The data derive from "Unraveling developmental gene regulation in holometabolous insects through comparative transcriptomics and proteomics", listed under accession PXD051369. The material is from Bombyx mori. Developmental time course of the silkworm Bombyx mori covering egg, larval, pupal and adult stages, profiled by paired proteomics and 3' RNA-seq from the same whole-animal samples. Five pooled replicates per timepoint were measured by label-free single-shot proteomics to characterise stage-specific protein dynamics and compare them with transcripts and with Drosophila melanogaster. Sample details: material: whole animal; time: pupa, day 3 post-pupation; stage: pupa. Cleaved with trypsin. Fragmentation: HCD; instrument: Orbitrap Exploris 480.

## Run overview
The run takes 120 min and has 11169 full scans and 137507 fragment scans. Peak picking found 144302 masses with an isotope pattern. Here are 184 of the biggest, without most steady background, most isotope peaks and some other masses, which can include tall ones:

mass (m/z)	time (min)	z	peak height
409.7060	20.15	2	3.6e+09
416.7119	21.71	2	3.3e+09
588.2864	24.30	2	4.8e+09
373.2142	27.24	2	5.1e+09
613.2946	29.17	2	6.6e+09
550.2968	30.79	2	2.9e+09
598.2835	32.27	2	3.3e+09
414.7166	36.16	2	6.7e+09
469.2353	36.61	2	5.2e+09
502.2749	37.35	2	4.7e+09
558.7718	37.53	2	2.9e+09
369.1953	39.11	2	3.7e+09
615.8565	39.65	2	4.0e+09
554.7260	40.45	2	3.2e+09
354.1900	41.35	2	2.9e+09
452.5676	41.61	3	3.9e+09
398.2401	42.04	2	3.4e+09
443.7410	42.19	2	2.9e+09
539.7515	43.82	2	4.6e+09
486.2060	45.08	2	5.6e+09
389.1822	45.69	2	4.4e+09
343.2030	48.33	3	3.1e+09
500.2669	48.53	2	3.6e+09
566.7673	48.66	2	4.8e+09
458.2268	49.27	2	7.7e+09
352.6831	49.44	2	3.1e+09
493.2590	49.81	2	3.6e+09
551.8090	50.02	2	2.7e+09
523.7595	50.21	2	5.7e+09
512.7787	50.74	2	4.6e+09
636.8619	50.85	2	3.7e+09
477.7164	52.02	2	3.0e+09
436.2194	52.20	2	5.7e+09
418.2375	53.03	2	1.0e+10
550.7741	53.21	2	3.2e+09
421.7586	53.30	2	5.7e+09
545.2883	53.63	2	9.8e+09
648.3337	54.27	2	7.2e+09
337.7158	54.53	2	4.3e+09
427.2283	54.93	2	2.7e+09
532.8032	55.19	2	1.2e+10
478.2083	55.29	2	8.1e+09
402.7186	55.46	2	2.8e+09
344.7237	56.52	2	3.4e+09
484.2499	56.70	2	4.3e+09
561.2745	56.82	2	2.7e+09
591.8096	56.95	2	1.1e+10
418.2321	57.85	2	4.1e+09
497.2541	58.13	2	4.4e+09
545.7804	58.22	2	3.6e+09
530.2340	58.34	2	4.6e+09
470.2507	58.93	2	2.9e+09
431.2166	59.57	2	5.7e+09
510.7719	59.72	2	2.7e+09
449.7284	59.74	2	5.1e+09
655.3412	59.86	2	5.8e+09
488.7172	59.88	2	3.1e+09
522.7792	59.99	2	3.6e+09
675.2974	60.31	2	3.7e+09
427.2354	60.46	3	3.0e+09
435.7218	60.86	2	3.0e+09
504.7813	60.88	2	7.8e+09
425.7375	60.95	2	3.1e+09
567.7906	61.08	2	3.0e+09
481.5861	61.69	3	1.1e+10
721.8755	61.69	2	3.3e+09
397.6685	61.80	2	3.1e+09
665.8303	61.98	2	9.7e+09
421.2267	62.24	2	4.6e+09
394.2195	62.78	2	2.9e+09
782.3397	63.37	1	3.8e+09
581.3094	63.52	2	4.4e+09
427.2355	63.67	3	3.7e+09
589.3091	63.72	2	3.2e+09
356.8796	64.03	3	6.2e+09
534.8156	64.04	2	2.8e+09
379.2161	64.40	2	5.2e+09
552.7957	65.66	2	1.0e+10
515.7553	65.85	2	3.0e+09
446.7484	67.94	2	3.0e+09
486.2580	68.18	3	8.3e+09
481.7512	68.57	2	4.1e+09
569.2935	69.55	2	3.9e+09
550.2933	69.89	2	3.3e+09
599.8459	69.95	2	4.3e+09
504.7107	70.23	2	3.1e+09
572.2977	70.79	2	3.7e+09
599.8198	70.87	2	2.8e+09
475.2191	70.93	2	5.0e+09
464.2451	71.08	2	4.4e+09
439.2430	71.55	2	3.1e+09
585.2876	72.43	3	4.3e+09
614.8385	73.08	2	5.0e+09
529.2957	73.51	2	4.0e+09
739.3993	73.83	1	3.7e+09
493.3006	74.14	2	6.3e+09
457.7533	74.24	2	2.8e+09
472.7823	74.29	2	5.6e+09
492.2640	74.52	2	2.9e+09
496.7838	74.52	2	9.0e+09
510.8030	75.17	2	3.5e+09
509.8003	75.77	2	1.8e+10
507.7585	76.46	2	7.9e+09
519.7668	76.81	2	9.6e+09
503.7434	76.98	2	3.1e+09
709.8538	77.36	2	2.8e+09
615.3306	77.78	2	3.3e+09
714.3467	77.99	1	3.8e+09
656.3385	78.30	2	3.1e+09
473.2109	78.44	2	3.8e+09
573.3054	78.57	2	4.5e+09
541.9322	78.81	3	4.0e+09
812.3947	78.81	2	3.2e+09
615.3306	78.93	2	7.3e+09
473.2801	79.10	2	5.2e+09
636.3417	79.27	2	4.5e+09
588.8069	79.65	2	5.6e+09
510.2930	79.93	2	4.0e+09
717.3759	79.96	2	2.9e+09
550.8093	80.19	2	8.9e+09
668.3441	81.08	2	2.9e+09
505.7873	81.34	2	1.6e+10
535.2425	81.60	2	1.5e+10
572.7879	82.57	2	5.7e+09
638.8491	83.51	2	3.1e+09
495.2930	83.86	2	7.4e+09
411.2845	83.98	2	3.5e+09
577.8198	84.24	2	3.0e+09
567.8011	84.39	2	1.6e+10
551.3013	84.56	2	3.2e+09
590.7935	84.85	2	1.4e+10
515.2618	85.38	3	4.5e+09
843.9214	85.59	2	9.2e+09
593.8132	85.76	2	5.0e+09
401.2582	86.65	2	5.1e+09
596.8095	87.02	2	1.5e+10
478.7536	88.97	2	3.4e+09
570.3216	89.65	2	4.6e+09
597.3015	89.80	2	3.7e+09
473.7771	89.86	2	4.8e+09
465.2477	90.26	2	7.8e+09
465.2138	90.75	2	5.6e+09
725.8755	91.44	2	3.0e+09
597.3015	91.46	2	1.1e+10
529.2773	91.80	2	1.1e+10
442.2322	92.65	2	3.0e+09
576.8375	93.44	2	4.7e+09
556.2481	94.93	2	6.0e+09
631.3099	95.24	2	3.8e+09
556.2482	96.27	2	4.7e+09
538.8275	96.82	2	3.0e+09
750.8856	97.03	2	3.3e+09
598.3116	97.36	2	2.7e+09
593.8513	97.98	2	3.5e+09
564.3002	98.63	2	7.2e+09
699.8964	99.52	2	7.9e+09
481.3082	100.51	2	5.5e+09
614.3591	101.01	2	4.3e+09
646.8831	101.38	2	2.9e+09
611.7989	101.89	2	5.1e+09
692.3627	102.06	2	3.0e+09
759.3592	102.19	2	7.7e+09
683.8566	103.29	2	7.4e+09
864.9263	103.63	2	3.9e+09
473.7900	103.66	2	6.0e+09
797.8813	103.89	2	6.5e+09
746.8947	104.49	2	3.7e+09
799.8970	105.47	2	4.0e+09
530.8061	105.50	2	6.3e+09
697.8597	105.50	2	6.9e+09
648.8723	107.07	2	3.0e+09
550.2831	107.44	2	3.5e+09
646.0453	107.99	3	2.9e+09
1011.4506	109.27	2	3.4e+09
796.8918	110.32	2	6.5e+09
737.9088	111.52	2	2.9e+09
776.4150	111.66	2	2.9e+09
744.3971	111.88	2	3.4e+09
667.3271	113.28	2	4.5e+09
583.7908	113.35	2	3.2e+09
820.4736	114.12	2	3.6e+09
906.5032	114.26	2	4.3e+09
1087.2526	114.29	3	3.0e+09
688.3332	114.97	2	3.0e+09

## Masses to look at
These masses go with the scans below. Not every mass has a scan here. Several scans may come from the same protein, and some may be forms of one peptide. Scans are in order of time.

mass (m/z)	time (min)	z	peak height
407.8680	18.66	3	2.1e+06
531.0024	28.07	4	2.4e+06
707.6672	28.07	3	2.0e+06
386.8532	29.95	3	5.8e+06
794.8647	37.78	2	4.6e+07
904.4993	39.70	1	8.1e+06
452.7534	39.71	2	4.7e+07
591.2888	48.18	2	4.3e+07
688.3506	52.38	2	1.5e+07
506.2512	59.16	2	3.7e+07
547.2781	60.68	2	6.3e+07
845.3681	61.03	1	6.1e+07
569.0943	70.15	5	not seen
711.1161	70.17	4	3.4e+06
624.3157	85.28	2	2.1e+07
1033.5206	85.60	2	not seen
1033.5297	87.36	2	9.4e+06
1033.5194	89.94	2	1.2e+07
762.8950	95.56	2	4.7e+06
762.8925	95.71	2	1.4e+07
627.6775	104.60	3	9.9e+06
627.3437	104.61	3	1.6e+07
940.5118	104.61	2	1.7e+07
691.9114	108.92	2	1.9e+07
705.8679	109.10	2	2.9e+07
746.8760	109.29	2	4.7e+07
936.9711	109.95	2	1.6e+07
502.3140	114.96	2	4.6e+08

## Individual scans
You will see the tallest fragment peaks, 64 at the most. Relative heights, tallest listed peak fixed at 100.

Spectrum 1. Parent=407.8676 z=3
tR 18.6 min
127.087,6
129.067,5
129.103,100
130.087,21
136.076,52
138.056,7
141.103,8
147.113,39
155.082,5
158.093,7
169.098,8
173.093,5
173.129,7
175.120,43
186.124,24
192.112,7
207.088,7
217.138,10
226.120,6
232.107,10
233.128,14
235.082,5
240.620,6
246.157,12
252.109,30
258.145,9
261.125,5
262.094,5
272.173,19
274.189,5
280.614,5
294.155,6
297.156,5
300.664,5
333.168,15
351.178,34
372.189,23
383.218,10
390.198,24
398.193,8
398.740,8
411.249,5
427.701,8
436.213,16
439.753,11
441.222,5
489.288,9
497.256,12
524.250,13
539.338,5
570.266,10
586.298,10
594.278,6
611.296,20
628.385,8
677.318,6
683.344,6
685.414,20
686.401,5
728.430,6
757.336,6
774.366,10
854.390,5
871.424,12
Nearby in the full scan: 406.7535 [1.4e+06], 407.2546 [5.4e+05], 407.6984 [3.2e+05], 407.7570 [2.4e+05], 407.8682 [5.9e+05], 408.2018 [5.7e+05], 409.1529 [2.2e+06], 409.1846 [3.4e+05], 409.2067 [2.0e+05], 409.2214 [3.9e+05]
Best match: HNVPYNNHAR
Assignment confidence: 99%
Runners-up: none found
Interpreted peaks: 175.120 -> y1, 246.157 -> y2, 383.218 -> y3, 192.112 -> y3 2+, 497.256 -> y4, 774.366 -> y6, 871.424 -> y7, 436.213 -> y7 2+, 252.109 -> b2, 351.178 -> b3, 611.296 -> b5, 524.250 -> b9 2+, 158.093 -> y1-NH3, 240.620 -> y4-NH3 2+, 757.336 -> y6-NH3, 854.390 -> y7-NH3, 427.701 -> y7-NH3 2+, 235.082 -> b2-NH3, 333.168 -> b3-H2O, 136.076 -> immonium Y

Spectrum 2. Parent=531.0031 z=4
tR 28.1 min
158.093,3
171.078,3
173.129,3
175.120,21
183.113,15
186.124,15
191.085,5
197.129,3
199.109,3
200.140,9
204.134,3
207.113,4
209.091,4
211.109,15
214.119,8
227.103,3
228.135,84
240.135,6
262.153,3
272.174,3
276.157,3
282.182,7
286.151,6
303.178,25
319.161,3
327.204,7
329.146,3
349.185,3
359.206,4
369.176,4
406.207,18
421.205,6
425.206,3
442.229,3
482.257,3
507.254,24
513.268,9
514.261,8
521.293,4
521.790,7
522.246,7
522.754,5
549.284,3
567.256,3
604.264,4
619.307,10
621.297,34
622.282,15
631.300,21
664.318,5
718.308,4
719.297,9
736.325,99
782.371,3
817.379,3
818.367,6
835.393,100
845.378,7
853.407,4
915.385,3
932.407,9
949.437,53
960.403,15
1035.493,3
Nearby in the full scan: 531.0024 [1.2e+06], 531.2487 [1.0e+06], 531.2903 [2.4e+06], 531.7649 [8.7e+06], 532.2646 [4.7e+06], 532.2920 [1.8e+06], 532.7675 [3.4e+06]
Best match: EKELDSGTPENEKDATTEK
Assignment confidence: 90%
Runners-up: none found
Interpreted peaks: 276.157 -> y2, 549.284 -> y5, 664.318 -> y6, 1035.493 -> y9, 631.300 -> y11 2+, 421.205 -> y11 3+, 622.282 -> y11-H2O 2+, 240.135 -> b2-H2O, 369.176 -> b3-H2O, 482.257 -> b4-H2O

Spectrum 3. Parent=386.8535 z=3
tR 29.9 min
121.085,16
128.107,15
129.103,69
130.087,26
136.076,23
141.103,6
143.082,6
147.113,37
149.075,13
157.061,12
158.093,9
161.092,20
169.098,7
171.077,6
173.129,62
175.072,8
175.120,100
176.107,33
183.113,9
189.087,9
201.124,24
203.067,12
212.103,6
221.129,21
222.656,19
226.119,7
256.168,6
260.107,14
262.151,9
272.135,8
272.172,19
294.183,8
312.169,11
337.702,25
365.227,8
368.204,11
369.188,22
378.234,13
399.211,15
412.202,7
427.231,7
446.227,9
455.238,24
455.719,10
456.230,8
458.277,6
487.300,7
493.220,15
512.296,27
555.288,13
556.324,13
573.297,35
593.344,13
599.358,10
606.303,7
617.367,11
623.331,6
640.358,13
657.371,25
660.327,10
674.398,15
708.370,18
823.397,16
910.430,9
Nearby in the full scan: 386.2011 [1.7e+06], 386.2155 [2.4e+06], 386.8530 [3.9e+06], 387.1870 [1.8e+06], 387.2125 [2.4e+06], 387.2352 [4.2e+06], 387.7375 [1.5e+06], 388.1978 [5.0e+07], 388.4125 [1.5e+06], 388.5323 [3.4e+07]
Best match: FTSDDGNKFK
Assignment confidence: 99%
Runners-up: none found
Interpreted peaks: 147.113 -> y1, 294.183 -> y2, 593.344 -> y5, 708.370 -> y6, 823.397 -> y7, 412.202 -> y7 2+, 910.430 -> y8, 455.719 -> y8 2+, 129.103 -> y1-H2O, 130.087 -> y1-NH3, 221.129 -> a2

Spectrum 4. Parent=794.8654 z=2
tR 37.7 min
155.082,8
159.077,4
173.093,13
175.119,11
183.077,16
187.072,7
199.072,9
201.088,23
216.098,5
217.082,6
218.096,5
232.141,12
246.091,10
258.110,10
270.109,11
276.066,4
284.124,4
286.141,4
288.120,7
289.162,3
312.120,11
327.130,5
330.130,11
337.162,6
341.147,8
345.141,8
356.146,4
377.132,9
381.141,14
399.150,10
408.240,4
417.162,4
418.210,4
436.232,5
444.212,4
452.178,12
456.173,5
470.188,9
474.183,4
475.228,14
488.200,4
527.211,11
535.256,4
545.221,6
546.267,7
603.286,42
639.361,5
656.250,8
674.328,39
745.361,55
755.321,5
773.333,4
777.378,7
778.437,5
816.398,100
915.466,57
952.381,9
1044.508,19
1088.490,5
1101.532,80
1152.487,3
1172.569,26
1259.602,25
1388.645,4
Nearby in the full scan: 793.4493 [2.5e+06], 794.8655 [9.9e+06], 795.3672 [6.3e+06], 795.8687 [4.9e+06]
Best match: EAESAGEVAAAGAGGEGR
Assignment confidence: 99%
Runners-up: none found
Interpreted peaks: 175.119 -> y1, 232.141 -> y2, 418.210 -> y4, 475.228 -> y5, 546.267 -> y6, 603.286 -> y7, 674.328 -> y8, 745.361 -> y9, 816.398 -> y10, 915.466 -> y11, 1044.508 -> y12, 1101.532 -> y13, 1172.569 -> y14, 1259.602 -> y15, 1388.645 -> y16, 201.088 -> b2, 330.130 -> b3, 417.162 -> b4, 488.200 -> b5, 545.221 -> b6, 773.333 -> b8, 183.077 -> b2-H2O, 312.120 -> b3-H2O, 399.150 -> b4-H2O, 470.188 -> b5-H2O, 527.211 -> b6-H2O, 656.250 -> b7-H2O, 755.321 -> b8-H2O, 173.093 -> a2, 159.077 -> internal SA, 187.072 -> internal GE, 199.072 -> internal ES-H2O, 216.098 -> internal SAG, 217.082 -> internal ES, 258.110 -> internal AGE, 270.109 -> internal AES-H2O, 286.141 -> internal GEV, 288.120 -> internal AES, 345.141 -> internal ESAG

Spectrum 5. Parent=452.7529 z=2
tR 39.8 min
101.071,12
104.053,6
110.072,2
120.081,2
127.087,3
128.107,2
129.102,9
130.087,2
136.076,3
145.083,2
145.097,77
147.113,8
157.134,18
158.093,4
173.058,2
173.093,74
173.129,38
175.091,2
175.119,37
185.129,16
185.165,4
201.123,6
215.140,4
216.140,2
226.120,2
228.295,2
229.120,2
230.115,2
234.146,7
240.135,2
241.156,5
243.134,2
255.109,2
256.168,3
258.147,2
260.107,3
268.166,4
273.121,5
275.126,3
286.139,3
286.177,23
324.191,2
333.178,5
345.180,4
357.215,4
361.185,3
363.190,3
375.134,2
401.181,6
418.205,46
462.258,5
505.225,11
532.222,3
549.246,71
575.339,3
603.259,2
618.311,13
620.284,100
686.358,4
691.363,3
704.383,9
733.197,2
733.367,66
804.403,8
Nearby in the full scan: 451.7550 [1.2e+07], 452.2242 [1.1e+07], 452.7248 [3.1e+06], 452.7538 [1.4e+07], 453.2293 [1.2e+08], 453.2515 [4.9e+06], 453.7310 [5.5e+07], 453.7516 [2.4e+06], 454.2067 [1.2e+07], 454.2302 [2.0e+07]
Best match: TVEIVESK
Assignment confidence: 90%
Runners-up: none found
Interpreted peaks: 147.113 -> y1, 234.146 -> y2, 363.190 -> y3, 462.258 -> y4, 575.339 -> y5, 704.383 -> y6, 201.123 -> b2, 129.102 -> y1-H2O, 130.087 -> y1-NH3, 345.180 -> y3-H2O, 173.129 -> a2
Likely co-fragmented peptide: TALAMGADR (2+), giving 173.093 -> b2, 175.119 -> y1, 286.177 -> b3, 357.215 -> b4, 361.185 -> y3, 418.205 -> y4, 549.246 -> y5, 620.284 -> y6, 733.367 -> y7, 804.403 -> y8

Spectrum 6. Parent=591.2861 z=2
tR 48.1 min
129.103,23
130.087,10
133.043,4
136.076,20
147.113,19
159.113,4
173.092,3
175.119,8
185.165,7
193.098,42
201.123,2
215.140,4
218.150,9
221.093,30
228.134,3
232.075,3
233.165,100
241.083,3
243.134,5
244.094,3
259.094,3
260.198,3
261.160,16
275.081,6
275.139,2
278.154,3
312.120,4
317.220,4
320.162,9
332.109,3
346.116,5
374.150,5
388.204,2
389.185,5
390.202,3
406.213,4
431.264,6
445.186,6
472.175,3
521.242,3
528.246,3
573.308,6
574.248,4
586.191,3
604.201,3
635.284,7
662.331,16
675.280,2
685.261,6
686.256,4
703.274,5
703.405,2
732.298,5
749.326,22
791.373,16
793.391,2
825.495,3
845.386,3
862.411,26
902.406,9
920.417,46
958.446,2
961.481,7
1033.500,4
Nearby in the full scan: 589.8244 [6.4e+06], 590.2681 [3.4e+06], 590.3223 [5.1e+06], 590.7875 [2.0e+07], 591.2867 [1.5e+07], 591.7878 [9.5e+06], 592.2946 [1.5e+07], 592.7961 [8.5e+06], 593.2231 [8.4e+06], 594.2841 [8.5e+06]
Best match: GYVLNNDQMK
Assignment confidence: 99%
Runners-up: none found
Interpreted peaks: 147.113 -> y1, 278.154 -> y2, 406.213 -> y3, 521.242 -> y4, 635.284 -> y5, 749.326 -> y6, 862.411 -> y7, 961.481 -> y8, 221.093 -> b2, 320.162 -> b3, 129.103 -> y1-H2O, 130.087 -> y1-NH3, 388.204 -> y3-H2O, 389.185 -> y3-NH3, 732.298 -> y6-NH3, 845.386 -> y7-NH3, 193.098 -> a2, 136.076 -> immonium Y

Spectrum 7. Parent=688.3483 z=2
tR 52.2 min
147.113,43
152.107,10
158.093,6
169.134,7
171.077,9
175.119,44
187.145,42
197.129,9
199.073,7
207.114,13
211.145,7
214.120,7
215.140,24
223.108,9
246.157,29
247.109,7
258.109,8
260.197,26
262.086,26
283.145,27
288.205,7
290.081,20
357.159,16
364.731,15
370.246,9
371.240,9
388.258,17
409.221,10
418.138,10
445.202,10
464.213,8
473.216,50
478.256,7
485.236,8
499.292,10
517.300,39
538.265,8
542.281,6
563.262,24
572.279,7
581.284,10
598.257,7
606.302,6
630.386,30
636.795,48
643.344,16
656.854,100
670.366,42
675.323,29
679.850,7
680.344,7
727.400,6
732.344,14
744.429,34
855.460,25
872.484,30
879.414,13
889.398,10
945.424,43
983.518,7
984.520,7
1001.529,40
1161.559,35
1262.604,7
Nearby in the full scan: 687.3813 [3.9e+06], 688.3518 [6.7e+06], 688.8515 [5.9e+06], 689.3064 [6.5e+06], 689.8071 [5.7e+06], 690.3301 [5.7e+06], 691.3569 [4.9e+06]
Best match: LTC(cam)EQNIEQLK
Assignment confidence: 99%
Runners-up: none found
Interpreted peaks: 147.113 -> y1, 260.197 -> y2, 388.258 -> y3, 517.300 -> y4, 630.386 -> y5, 744.429 -> y6, 872.484 -> y7, 1001.529 -> y8, 1161.559 -> y9, 581.284 -> y9 2+, 1262.604 -> y10, 215.140 -> b2, 370.246 -> y3-H2O, 499.292 -> y4-H2O, 727.400 -> y6-NH3, 855.460 -> y7-NH3, 983.518 -> y8-H2O, 572.279 -> y9-H2O 2+, 197.129 -> b2-H2O, 357.159 -> b3-H2O, 187.145 -> a2, 418.138 -> internal C(cam)EQ, 485.236 -> internal EQNI, 984.520 -> y8-H2O M+1

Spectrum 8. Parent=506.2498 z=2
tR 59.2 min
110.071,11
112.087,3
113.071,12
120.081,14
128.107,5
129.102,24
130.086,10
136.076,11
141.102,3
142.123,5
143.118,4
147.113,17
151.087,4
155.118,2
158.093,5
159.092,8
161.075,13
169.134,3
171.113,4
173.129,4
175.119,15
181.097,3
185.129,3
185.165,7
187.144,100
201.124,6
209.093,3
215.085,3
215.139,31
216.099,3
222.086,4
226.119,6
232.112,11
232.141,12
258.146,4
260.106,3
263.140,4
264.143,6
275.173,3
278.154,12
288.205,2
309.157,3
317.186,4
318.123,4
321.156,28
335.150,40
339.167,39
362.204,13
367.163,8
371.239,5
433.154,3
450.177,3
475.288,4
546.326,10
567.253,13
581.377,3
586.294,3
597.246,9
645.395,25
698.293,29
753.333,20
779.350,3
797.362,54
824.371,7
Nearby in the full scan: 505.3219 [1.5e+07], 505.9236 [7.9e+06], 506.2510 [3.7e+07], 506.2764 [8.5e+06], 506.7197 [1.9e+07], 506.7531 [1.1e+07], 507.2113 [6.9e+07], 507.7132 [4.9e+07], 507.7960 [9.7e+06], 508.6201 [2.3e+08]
Best match: TIVTFDC(cam)R
Assignment confidence: 99%
Runners-up: none found
Interpreted peaks: 175.119 -> y1, 335.150 -> y2, 450.177 -> y3, 597.246 -> y4, 698.293 -> y5, 797.362 -> y6, 215.139 -> b2, 158.093 -> y1-NH3, 318.123 -> y2-NH3, 433.154 -> y3-NH3, 779.350 -> y6-H2O, 187.144 -> a2, 173.129 -> internal VT-CO, 201.124 -> internal VT, 112.087 -> immonium R-NH3, 120.081 -> immonium F

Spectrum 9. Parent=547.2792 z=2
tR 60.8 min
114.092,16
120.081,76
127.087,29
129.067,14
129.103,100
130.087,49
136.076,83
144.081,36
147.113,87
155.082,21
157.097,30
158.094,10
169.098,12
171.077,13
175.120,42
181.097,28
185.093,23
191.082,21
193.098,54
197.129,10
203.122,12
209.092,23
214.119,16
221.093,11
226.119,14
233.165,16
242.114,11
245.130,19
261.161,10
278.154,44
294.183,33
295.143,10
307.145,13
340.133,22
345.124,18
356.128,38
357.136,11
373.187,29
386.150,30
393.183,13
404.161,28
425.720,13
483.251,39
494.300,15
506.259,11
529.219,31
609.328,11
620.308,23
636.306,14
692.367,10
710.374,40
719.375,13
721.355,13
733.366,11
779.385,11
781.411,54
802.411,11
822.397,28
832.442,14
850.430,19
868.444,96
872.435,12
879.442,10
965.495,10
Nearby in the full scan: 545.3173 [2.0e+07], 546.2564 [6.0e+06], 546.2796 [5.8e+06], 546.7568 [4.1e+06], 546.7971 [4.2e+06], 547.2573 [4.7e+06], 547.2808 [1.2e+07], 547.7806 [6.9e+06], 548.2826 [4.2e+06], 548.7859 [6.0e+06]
Best match: AGPSATDSLFK
Assignment confidence: 99%
Runners-up: none found
Interpreted peaks: 147.113 -> y1, 294.183 -> y2, 494.300 -> y4, 609.328 -> y5, 710.374 -> y6, 781.411 -> y7, 868.444 -> y8, 965.495 -> y9, 483.251 -> y9 2+, 129.067 -> b2, 226.119 -> b3, 129.103 -> y1-H2O, 130.087 -> y1-NH3, 692.367 -> y6-H2O, 850.430 -> y8-H2O, 425.720 -> y8-H2O 2+, 295.143 -> b4-H2O, 242.114 -> internal GPS, 120.081 -> immonium F

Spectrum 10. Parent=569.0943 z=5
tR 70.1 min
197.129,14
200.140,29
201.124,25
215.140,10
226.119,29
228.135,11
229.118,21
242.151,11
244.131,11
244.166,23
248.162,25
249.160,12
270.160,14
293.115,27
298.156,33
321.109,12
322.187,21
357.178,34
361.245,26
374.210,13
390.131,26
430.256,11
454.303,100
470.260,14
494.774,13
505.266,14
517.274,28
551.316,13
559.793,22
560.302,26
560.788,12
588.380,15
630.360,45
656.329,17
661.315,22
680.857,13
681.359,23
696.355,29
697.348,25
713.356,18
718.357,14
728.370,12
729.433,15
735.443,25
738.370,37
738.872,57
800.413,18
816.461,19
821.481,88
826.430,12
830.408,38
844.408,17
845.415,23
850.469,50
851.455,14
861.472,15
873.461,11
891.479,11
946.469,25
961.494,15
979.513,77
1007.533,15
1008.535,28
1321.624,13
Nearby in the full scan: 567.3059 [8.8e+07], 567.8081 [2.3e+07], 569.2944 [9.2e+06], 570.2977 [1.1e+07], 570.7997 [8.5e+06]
Best match: VEQLADVDALKPQIN(deam)GDAHIHEQTAK
Assignment confidence: 80%
Runners-up: something unlisted (confidence 20%)
Interpreted peaks: 713.356 -> y6, 826.430 -> y7, 1321.624 -> y12, 661.315 -> y12 2+, 830.408 -> y15 2+, 696.355 -> y19 3+, 229.118 -> b2, 357.178 -> b3, 470.260 -> b4, 656.329 -> b6, 200.140 -> y2-H2O, 946.469 -> y8-NH3, 738.370 -> b7-NH3, 201.124 -> a2

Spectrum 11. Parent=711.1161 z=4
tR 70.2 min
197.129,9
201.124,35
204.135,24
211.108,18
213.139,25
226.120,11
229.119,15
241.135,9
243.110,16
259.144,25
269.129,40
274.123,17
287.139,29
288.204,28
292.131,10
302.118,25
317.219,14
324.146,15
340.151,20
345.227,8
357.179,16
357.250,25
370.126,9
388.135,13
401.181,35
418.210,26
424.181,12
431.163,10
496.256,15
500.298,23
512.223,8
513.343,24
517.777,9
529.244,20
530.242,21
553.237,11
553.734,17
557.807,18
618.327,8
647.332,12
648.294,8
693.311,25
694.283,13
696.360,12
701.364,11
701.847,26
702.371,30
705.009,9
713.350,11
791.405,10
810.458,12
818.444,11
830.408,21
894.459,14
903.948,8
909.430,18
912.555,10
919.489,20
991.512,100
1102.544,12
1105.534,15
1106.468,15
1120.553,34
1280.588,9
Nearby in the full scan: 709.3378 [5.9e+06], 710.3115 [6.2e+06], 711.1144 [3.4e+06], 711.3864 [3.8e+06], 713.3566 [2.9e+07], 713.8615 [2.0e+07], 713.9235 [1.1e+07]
Best match: VEQLADVDALKPQIN(deam)GDAHIHEQTAK
Assignment confidence: 80%
Runners-up: something unlisted (confidence 20%)
Interpreted peaks: 713.350 -> y6, 517.777 -> y9 2+, 830.408 -> y15 2+, 894.459 -> y16 2+, 696.360 -> y19 3+, 791.405 -> y22 3+, 229.119 -> b2, 357.179 -> b3, 818.444 -> b15 2+, 211.108 -> b2-H2O, 340.151 -> b3-NH3, 201.124 -> a2

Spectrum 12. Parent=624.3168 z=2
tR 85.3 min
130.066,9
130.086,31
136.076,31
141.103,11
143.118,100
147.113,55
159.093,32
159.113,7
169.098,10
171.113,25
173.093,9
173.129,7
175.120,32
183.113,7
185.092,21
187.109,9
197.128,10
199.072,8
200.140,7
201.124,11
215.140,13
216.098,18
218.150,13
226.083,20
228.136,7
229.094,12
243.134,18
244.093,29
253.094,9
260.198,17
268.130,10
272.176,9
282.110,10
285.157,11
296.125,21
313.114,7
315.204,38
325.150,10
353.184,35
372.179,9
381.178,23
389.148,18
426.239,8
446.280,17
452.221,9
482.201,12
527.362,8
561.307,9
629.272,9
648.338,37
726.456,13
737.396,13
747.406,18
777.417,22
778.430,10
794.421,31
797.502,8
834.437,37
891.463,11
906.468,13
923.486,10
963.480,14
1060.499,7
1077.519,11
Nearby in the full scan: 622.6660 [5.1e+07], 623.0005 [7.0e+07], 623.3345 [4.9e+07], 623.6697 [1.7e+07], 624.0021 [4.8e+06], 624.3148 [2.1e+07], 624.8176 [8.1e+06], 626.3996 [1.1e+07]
Best match: GLNESVSDWIK
Assignment confidence: 99%
Runners-up: none found
Interpreted peaks: 147.113 -> y1, 260.198 -> y2, 446.280 -> y3, 561.307 -> y4, 648.338 -> y5, 747.406 -> y6, 834.437 -> y7, 963.480 -> y8, 1077.519 -> y9, 171.113 -> b2, 285.157 -> b3, 130.086 -> y1-NH3, 1060.499 -> y9-NH3, 268.130 -> b3-NH3, 143.118 -> a2, 389.148 -> internal SDW, 159.093 -> immonium W

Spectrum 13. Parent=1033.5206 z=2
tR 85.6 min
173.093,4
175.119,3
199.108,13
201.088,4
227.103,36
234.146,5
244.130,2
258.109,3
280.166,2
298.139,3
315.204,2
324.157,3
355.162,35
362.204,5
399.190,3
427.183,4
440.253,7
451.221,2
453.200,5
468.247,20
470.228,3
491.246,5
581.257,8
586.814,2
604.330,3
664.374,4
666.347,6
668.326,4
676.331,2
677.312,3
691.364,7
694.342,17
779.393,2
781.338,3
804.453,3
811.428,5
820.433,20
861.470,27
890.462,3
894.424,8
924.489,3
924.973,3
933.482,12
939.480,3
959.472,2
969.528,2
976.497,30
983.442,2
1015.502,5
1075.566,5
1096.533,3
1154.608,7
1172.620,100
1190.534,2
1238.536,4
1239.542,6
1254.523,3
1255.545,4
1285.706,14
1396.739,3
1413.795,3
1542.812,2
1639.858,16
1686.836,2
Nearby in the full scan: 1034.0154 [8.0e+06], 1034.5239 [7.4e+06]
Best match: AEPEPEQLPVN(deam)GLSLEQSK
Assignment confidence: 99%
Runners-up: none found
Interpreted peaks: 234.146 -> y2, 362.204 -> y3, 491.246 -> y4, 604.330 -> y5, 691.364 -> y6, 804.453 -> y7, 861.470 -> y8, 976.497 -> y9, 1075.566 -> y10, 1172.620 -> y11, 586.814 -> y11 2+, 1285.706 -> y12, 1542.812 -> y14, 1639.858 -> y15, 820.433 -> y15 2+, 933.482 -> y17 2+, 201.088 -> b2, 298.139 -> b3, 427.183 -> b4, 781.338 -> b7, 894.424 -> b8, 959.472 -> y9-NH3, 1154.608 -> y11-H2O, 1396.739 -> y13-NH3, 811.428 -> y15-H2O 2+, 924.973 -> y17-NH3 2+, 1686.836 -> b16-H2O, 173.093 -> a2, 399.190 -> a4, 199.108 -> internal EP-CO, 227.103 -> internal EP, 258.109 -> internal EQ, 324.157 -> internal PEP, 355.162 -> internal PEQ, 453.200 -> internal EPEP, 468.247 -> internal PEQL, 581.257 -> internal PEPEQ, 694.342 -> internal PEPEQL

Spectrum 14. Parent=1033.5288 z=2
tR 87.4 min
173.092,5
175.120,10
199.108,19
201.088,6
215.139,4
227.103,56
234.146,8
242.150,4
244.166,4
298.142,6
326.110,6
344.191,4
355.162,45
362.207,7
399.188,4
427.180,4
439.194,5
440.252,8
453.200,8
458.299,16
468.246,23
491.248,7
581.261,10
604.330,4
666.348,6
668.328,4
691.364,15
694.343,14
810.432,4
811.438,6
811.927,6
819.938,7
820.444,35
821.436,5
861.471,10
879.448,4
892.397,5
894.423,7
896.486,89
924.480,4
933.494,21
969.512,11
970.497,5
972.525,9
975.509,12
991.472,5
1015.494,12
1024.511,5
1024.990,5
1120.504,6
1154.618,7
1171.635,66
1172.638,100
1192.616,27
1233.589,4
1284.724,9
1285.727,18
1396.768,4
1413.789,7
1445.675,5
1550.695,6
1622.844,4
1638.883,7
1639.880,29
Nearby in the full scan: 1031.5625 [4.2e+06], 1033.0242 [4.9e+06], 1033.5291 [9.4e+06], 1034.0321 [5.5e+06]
Best match: AEPEPEQLPVNGLSLEQSK picked at isotope +1
Assignment confidence: 99%
Runners-up: none found
Interpreted peaks: 234.146 -> y2, 362.207 -> y3, 491.248 -> y4, 604.330 -> y5, 691.364 -> y6, 861.471 -> y8, 975.509 -> y9, 1171.635 -> y11, 1284.724 -> y12, 1638.883 -> y15, 819.938 -> y15 2+, 201.088 -> b2, 298.142 -> b3, 427.180 -> b4, 894.423 -> b8, 991.472 -> b9, 344.191 -> y3-H2O, 1154.618 -> y11-NH3, 811.438 -> y15-NH3 2+, 924.480 -> y17-NH3 2+, 173.092 -> a2, 399.188 -> a4, 1024.511 -> parent-NH3 2+, 355.162 -> internal PEQ, 453.200 -> internal EPEP, 468.246 -> internal PEQL, 581.261 -> internal PEPEQ, 694.343 -> internal PEPEQL, 820.444 -> y15 2+ M+1, 1172.638 -> y11 M+1, 1285.727 -> y12 M+1, 1639.880 -> y15 M+1

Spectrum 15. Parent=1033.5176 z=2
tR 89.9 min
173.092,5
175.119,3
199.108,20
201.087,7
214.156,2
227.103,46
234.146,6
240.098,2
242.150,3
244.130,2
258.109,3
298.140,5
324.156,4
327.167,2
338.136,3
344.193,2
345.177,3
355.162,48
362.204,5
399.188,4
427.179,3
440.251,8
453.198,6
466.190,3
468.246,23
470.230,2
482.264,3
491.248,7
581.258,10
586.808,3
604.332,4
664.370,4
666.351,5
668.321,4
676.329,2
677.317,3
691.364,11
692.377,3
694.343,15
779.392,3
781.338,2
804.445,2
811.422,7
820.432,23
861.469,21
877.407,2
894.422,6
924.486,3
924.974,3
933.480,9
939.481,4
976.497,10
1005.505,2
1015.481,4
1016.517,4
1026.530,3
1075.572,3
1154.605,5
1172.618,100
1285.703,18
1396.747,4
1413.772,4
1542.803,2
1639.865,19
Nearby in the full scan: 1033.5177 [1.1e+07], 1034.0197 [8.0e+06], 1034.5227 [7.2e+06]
Same precursor as scan 13, but 4 min later. Shared peaks include that scan's y10, y11, y11 2+, y12, y14, y15, y15 2+ and y17 2+.
Best match: AEPEPEQLPVN(deam)GLSLEQSK
Assignment confidence: 99%
Runners-up: none found
Interpreted peaks: 234.146 -> y2, 362.204 -> y3, 491.248 -> y4, 604.332 -> y5, 691.364 -> y6, 804.445 -> y7, 861.469 -> y8, 976.497 -> y9, 1075.572 -> y10, 1172.618 -> y11, 586.808 -> y11 2+, 1285.703 -> y12, 1413.772 -> y13, 1542.803 -> y14, 1639.865 -> y15, 820.432 -> y15 2+, 933.480 -> y17 2+, 201.087 -> b2, 298.140 -> b3, 427.179 -> b4, 781.338 -> b7, 894.422 -> b8, 344.193 -> y3-H2O, 345.177 -> y3-NH3, 1154.605 -> y11-H2O, 1396.747 -> y13-NH3, 811.422 -> y15-H2O 2+, 924.974 -> y17-NH3 2+, 173.092 -> a2, 399.188 -> a4, 199.108 -> internal EP-CO, 214.156 -> internal QL-CO, 227.103 -> internal EP, 240.098 -> internal EQ-H2O, 242.150 -> internal QL, 258.109 -> internal EQ, 324.156 -> internal PEP, 355.162 -> internal PEQ, 453.198 -> internal EPEP, 468.246 -> internal PEQL, 482.264 -> internal PVN(deam)GL, 581.258 -> internal PEPEQ, 664.370 -> internal PEQLPV, 694.343 -> internal PEPEQL

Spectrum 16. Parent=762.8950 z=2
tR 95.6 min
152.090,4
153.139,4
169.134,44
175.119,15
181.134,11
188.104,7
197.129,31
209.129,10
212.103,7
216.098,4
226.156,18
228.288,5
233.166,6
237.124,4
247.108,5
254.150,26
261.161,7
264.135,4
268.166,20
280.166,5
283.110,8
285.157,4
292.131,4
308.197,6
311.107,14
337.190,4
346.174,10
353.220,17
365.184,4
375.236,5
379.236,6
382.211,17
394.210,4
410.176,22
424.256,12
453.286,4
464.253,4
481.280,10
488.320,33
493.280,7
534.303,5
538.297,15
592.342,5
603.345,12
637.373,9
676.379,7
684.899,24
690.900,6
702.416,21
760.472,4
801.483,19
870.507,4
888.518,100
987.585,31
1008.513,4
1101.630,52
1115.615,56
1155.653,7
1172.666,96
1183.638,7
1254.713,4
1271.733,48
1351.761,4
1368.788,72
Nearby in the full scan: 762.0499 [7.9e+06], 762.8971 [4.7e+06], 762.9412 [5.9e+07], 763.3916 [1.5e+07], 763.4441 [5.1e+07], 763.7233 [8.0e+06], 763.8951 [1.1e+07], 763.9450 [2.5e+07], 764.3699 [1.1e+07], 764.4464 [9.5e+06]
Best match: M(ox)YVPEEILPVYR
Assignment confidence: 90%
Runners-up: none found
Interpreted peaks: 175.119 -> y1, 534.303 -> y4, 760.472 -> y6, 1115.615 -> y9, 311.107 -> b2, 410.176 -> b3, 247.108 -> b2-CH4SO, 346.174 -> b3-CH4SO, 283.110 -> a2

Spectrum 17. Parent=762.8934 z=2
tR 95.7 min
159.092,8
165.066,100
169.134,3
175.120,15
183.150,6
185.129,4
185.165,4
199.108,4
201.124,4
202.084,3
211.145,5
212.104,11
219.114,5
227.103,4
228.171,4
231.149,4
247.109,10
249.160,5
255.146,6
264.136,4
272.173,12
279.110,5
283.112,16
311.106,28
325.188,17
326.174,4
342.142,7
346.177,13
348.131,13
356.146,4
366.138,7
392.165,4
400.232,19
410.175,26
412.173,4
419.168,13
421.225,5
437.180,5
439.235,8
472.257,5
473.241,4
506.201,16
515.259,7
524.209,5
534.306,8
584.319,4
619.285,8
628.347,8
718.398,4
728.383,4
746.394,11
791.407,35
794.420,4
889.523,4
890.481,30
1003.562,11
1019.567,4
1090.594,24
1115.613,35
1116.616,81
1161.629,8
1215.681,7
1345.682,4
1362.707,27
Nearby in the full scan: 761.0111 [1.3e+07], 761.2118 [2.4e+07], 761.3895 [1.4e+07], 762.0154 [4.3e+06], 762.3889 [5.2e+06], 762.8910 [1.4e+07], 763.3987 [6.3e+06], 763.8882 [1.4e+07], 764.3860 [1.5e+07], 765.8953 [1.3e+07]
The same precursor as scan 16 and at about the same time. The peaks in common include scan 16's b2, b3, y1, y4 and y9.
Best match: M(ox)YVPEEILPVYR
Assignment confidence: 90%
Runners-up: none found
Interpreted peaks: 175.120 -> y1, 534.306 -> y4, 889.523 -> y7, 1115.613 -> y9, 311.106 -> b2, 410.175 -> b3, 247.109 -> b2-CH4SO, 346.177 -> b3-CH4SO, 392.165 -> b3-H2O, 283.112 -> a2

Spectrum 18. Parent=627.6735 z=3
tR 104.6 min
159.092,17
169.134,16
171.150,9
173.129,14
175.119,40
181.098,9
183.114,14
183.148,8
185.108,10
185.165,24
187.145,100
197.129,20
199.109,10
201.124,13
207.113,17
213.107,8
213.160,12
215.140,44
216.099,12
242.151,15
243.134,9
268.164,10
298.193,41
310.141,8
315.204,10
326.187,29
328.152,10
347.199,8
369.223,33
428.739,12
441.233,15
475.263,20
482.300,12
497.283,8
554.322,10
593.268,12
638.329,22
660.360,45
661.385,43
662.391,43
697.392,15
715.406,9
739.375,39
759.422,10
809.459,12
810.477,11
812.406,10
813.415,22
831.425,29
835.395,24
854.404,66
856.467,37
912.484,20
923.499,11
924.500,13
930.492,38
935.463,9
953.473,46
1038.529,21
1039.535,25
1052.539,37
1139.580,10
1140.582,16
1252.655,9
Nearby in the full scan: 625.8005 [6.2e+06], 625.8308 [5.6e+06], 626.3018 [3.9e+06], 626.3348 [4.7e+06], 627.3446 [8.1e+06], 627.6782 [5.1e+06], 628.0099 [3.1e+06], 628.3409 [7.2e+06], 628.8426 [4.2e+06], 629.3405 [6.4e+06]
Best match: TIATLQSIVVDTYQTAR picked at isotope +1
Assignment confidence: 90%
Runners-up: none found
Interpreted peaks: 175.119 -> y1, 475.263 -> y4, 638.329 -> y5, 739.375 -> y6, 854.404 -> y7, 953.473 -> y8, 1052.539 -> y9, 1252.655 -> y11, 215.140 -> b2, 715.406 -> b7, 935.463 -> y8-H2O, 197.129 -> b2-H2O, 268.164 -> b3-H2O, 482.300 -> b5-H2O, 697.392 -> b7-H2O, 810.477 -> b8-H2O, 187.145 -> a2

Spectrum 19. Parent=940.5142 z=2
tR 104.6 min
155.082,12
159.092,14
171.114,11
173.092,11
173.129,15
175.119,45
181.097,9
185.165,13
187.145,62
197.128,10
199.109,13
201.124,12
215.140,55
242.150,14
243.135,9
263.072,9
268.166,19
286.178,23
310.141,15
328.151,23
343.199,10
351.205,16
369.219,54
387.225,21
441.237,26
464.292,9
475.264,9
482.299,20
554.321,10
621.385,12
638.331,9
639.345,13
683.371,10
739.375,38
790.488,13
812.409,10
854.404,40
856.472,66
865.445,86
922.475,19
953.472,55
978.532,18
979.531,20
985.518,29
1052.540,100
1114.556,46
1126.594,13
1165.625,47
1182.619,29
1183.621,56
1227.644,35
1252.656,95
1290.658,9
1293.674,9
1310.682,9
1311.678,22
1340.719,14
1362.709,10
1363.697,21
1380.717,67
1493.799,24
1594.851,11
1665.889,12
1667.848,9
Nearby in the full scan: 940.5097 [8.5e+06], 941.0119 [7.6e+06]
Best match: TIATLQSIVVDTYQTAR
Assignment confidence: 99%
Runners-up: none found
Interpreted peaks: 175.119 -> y1, 475.264 -> y4, 638.331 -> y5, 739.375 -> y6, 854.404 -> y7, 953.472 -> y8, 1052.540 -> y9, 1165.625 -> y10, 1252.656 -> y11, 1380.717 -> y12, 1493.799 -> y13, 1594.851 -> y14, 1665.889 -> y15, 215.140 -> b2, 286.178 -> b3, 387.225 -> b4, 1362.709 -> y12-H2O, 1363.697 -> y12-NH3, 197.128 -> b2-H2O, 268.166 -> b3-H2O, 482.299 -> b5-H2O, 187.145 -> a2, 155.082 -> internal AT-H2O, 173.092 -> internal AT, 173.129 -> internal SI-CO, 201.124 -> internal SI, 242.150 -> internal LQ, 343.199 -> internal TLQ
Likely co-fragmented peptide: SSM(ox)DMQGFIPEYLSTR (2+), giving 639.345 -> y5, 865.445 -> y7, 978.532 -> y8, 1182.619 -> y10, 1310.682 -> y11

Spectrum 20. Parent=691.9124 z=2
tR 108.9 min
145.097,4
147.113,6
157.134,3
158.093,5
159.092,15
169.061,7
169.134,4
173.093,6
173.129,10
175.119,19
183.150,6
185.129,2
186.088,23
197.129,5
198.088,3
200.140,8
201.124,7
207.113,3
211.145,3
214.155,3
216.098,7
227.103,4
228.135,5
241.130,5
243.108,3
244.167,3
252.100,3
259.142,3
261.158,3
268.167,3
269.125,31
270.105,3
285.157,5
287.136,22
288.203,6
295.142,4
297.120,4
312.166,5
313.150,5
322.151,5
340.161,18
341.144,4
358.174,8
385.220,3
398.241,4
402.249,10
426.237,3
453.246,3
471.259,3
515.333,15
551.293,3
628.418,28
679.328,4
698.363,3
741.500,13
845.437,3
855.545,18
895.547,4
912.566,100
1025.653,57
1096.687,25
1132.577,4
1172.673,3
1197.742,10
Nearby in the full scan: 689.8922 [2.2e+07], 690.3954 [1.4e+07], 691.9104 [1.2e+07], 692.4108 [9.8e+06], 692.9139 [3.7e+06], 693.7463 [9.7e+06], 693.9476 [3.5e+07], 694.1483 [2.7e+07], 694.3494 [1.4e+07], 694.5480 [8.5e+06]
Best match: ANTALGNILLNLR
Assignment confidence: 99%
Runners-up: none found
Interpreted peaks: 175.119 -> y1, 288.203 -> y2, 402.249 -> y3, 515.333 -> y4, 628.418 -> y5, 741.500 -> y6, 855.545 -> y7, 912.566 -> y8, 1025.653 -> y9, 1096.687 -> y10, 1197.742 -> y11, 186.088 -> b2, 287.136 -> b3, 358.174 -> b4, 471.259 -> b5, 385.220 -> y3-NH3, 895.547 -> y8-NH3, 169.061 -> b2-NH3, 269.125 -> b3-H2O, 340.161 -> b4-H2O, 341.144 -> b4-NH3, 453.246 -> b5-H2O, 158.093 -> a2, 259.142 -> a3, 145.097 -> internal TA-CO, 157.134 -> internal AL-CO, 173.093 -> internal TA, 185.129 -> internal AL, 198.088 -> internal NT-H2O, 200.140 -> internal NI-CO, 216.098 -> internal NT, 228.135 -> internal NI, 285.157 -> internal LGN, 398.241 -> internal LGNI

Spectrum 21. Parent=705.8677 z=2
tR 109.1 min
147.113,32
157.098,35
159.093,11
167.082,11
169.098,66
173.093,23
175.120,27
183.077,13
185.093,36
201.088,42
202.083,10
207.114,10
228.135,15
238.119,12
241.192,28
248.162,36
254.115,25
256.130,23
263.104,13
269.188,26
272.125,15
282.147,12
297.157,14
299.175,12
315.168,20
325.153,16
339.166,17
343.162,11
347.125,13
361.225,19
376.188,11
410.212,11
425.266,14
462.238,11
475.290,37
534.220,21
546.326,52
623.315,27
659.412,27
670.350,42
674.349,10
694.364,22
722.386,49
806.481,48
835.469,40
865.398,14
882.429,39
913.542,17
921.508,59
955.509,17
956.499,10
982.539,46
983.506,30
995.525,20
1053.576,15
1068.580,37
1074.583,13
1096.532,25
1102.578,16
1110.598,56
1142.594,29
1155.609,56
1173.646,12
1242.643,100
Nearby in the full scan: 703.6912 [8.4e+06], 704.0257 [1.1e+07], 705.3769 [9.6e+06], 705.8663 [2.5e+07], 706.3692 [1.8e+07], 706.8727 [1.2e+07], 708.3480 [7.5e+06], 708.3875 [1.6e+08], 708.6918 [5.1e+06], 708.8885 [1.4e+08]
Best match: APSSFDFLANLTK
Assignment confidence: 99%
Runners-up: none found
Interpreted peaks: 147.113 -> y1, 248.162 -> y2, 475.290 -> y4, 546.326 -> y5, 659.412 -> y6, 806.481 -> y7, 921.508 -> y8, 1068.580 -> y9, 1155.609 -> y10, 1242.643 -> y11, 670.350 -> y12 2+, 169.098 -> b2, 256.130 -> b3, 343.162 -> b4, 238.119 -> b3-H2O, 325.153 -> b4-H2O, 228.135 -> a3, 315.168 -> a4, 157.098 -> internal PS-CO, 167.082 -> internal PS-H2O, 185.093 -> internal PS, 254.115 -> internal PSS-H2O, 263.104 -> internal FD, 272.125 -> internal PSS, 299.175 -> internal LAN, 376.188 -> internal DFL, 534.220 -> internal PSSFD
Likely co-fragmented peptide: EAVGAFIVFDVSR (2+), giving 175.120 -> y1, 201.088 -> b2, 623.315 -> y5, 722.386 -> y6, 835.469 -> y7, 982.539 -> y8, 1053.576 -> y9, 1110.598 -> y10

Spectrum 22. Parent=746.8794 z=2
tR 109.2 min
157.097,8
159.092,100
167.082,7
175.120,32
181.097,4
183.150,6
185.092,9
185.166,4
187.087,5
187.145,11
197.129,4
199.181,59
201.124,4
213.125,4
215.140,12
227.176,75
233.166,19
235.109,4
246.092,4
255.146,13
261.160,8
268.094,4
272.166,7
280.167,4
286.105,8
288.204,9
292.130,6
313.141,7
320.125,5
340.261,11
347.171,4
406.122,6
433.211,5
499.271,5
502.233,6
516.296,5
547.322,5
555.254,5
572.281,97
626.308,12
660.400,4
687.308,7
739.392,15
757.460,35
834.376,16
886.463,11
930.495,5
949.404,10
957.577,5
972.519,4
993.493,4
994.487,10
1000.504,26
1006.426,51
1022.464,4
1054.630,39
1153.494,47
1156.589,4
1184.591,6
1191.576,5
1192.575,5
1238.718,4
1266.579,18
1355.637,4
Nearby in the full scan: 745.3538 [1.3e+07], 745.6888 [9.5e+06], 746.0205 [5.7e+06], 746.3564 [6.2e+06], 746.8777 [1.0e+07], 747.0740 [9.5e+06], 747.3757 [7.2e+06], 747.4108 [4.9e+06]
Best match: LLLFGDFDPQGDR
Assignment confidence: 99%
Runners-up: none found
Interpreted peaks: 175.120 -> y1, 347.171 -> y3, 572.281 -> y5, 687.308 -> y6, 834.376 -> y7, 949.404 -> y8, 1006.426 -> y9, 1153.494 -> y10, 1266.579 -> y11, 227.176 -> b2, 340.261 -> b3, 555.254 -> y5-NH3, 199.181 -> a2, 233.166 -> internal LF-CO, 261.160 -> internal LF, 320.125 -> internal FGD, 433.211 -> internal LFGD
Likely co-fragmented peptide: RPWADIFNPSPSLPISAITR (3+), giving 547.322 -> y5, 626.308 -> b5, 739.392 -> b6, 757.460 -> y7, 886.463 -> b7, 957.577 -> y9, 1000.504 -> b8, 1054.630 -> y10, 1184.591 -> b10, 1238.718 -> y12

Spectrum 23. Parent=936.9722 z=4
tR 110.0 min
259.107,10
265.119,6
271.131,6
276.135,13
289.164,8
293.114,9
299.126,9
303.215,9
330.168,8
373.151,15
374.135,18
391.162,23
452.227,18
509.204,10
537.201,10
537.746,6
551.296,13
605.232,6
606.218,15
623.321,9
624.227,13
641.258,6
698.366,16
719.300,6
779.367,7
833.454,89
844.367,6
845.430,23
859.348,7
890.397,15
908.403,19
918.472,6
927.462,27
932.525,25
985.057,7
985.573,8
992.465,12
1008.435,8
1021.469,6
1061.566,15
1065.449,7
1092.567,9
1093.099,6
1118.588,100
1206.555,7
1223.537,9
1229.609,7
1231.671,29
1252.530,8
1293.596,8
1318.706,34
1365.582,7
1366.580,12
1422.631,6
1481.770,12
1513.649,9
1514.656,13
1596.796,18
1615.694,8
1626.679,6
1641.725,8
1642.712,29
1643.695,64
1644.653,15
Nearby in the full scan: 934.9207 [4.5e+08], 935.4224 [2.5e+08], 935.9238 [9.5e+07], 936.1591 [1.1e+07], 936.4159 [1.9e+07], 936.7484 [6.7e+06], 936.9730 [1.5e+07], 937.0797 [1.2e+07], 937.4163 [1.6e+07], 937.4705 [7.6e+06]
Best match: no confident match

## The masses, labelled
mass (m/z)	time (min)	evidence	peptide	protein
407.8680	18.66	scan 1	HNVPYNNHAR	Low molecular weight phosphotyrosine protein phosphatase (Q2F633)
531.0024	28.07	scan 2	EKELDSGTPENEKDATTEK	Uncharacterized protein (A0A8R2QW25)
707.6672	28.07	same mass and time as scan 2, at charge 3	EKELDSGTPENEKDATTEK	Uncharacterized protein (A0A8R2QW25)
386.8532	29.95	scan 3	FTSDDGNKFK	Uncharacterized protein (A0A8R1WL11)
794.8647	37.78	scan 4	EAESAGEVAAAGAGGEGR	Uncharacterized protein (A0A8R2QW25)
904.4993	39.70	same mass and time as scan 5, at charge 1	TVEIVESK	Uncharacterized protein (A0A8R2QW25)
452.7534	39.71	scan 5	TVEIVESK	Uncharacterized protein (A0A8R2QW25)
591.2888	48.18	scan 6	GYVLNNDQMK	Pdxk
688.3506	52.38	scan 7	LTC(cam)EQNIEQLK	Uncharacterized protein (A0A8R2QW25)
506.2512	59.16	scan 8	TIVTFDC(cam)R	Uncharacterized protein (A0A8R1WL11)
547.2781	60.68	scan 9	AGPSATDSLFK	RanBD1 domain-containing protein (A0A8R2C717)
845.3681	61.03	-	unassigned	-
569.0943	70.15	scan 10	VEQLADVDALKPQIN(deam)GDAHIHEQTAK (uncertain)	Uncharacterized protein (A0A8R2QW25), if the peptide is right
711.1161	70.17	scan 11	VEQLADVDALKPQIN(deam)GDAHIHEQTAK (uncertain)	Uncharacterized protein (A0A8R2QW25), if the peptide is right
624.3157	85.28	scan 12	GLNESVSDWIK	RanBD1 domain-containing protein (A0A8R2C717)
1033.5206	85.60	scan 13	AEPEPEQLPVN(deam)GLSLEQSK	Uncharacterized protein (A0A8R2QW25)
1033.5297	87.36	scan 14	AEPEPEQLPVNGLSLEQSK picked at isotope +1	Uncharacterized protein (A0A8R2QW25)
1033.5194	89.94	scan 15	AEPEPEQLPVN(deam)GLSLEQSK	Uncharacterized protein (A0A8R2QW25)
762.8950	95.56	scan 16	M(ox)YVPEEILPVYR	Pdxk
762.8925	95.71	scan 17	M(ox)YVPEEILPVYR	Pdxk
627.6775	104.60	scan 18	TIATLQSIVVDTYQTAR picked at isotope +1	Pdxk
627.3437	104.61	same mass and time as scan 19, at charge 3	TIATLQSIVVDTYQTAR	Pdxk
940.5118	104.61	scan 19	TIATLQSIVVDTYQTAR	Pdxk
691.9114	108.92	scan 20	ANTALGNILLNLR	RanBD1 domain-containing protein (A0A8R2C717)
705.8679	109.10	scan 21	APSSFDFLANLTK	RanBD1 domain-containing protein (A0A8R2C717)
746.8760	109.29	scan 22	LLLFGDFDPQGDR	Low molecular weight phosphotyrosine protein phosphatase (Q2F633)
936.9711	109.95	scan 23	unassigned	-
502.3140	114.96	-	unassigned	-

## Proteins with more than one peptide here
- Scans 1 and 22: 2 peptides of Low molecular weight phosphotyrosine protein phosphatase (692857, Q2F633). These scans cover residues 66-75 and 111-123 of its 159 residues.
- Scans 2, 4, 5, 7, 13, 14 and 15: 5 peptides of Uncharacterized protein (A0A8R2QW25). These scans cover residues 16-33, 60-78, 235-253, 263-270 and 425-435 of its 678 residues. Scans 10 and 11 may belong here too.
- Scans 3 and 8: 2 peptides of Uncharacterized protein (101736170, A0A8R1WL11). These scans cover residues 86-103 of its 161 residues.
- Scans 6, 16, 17, 18 and 19: 3 peptides of Pyridoxal kinase (Pdxk, Q1PCB1). These scans cover residues 56-65, 124-135 and 245-261 of its 298 residues.
- Scans 9, 12, 20 and 21: 4 peptides of RanBD1 domain-containing protein (A0A8R2C717). These scans cover residues 73-85, 156-166, 269-279 and 516-528 of its 582 residues.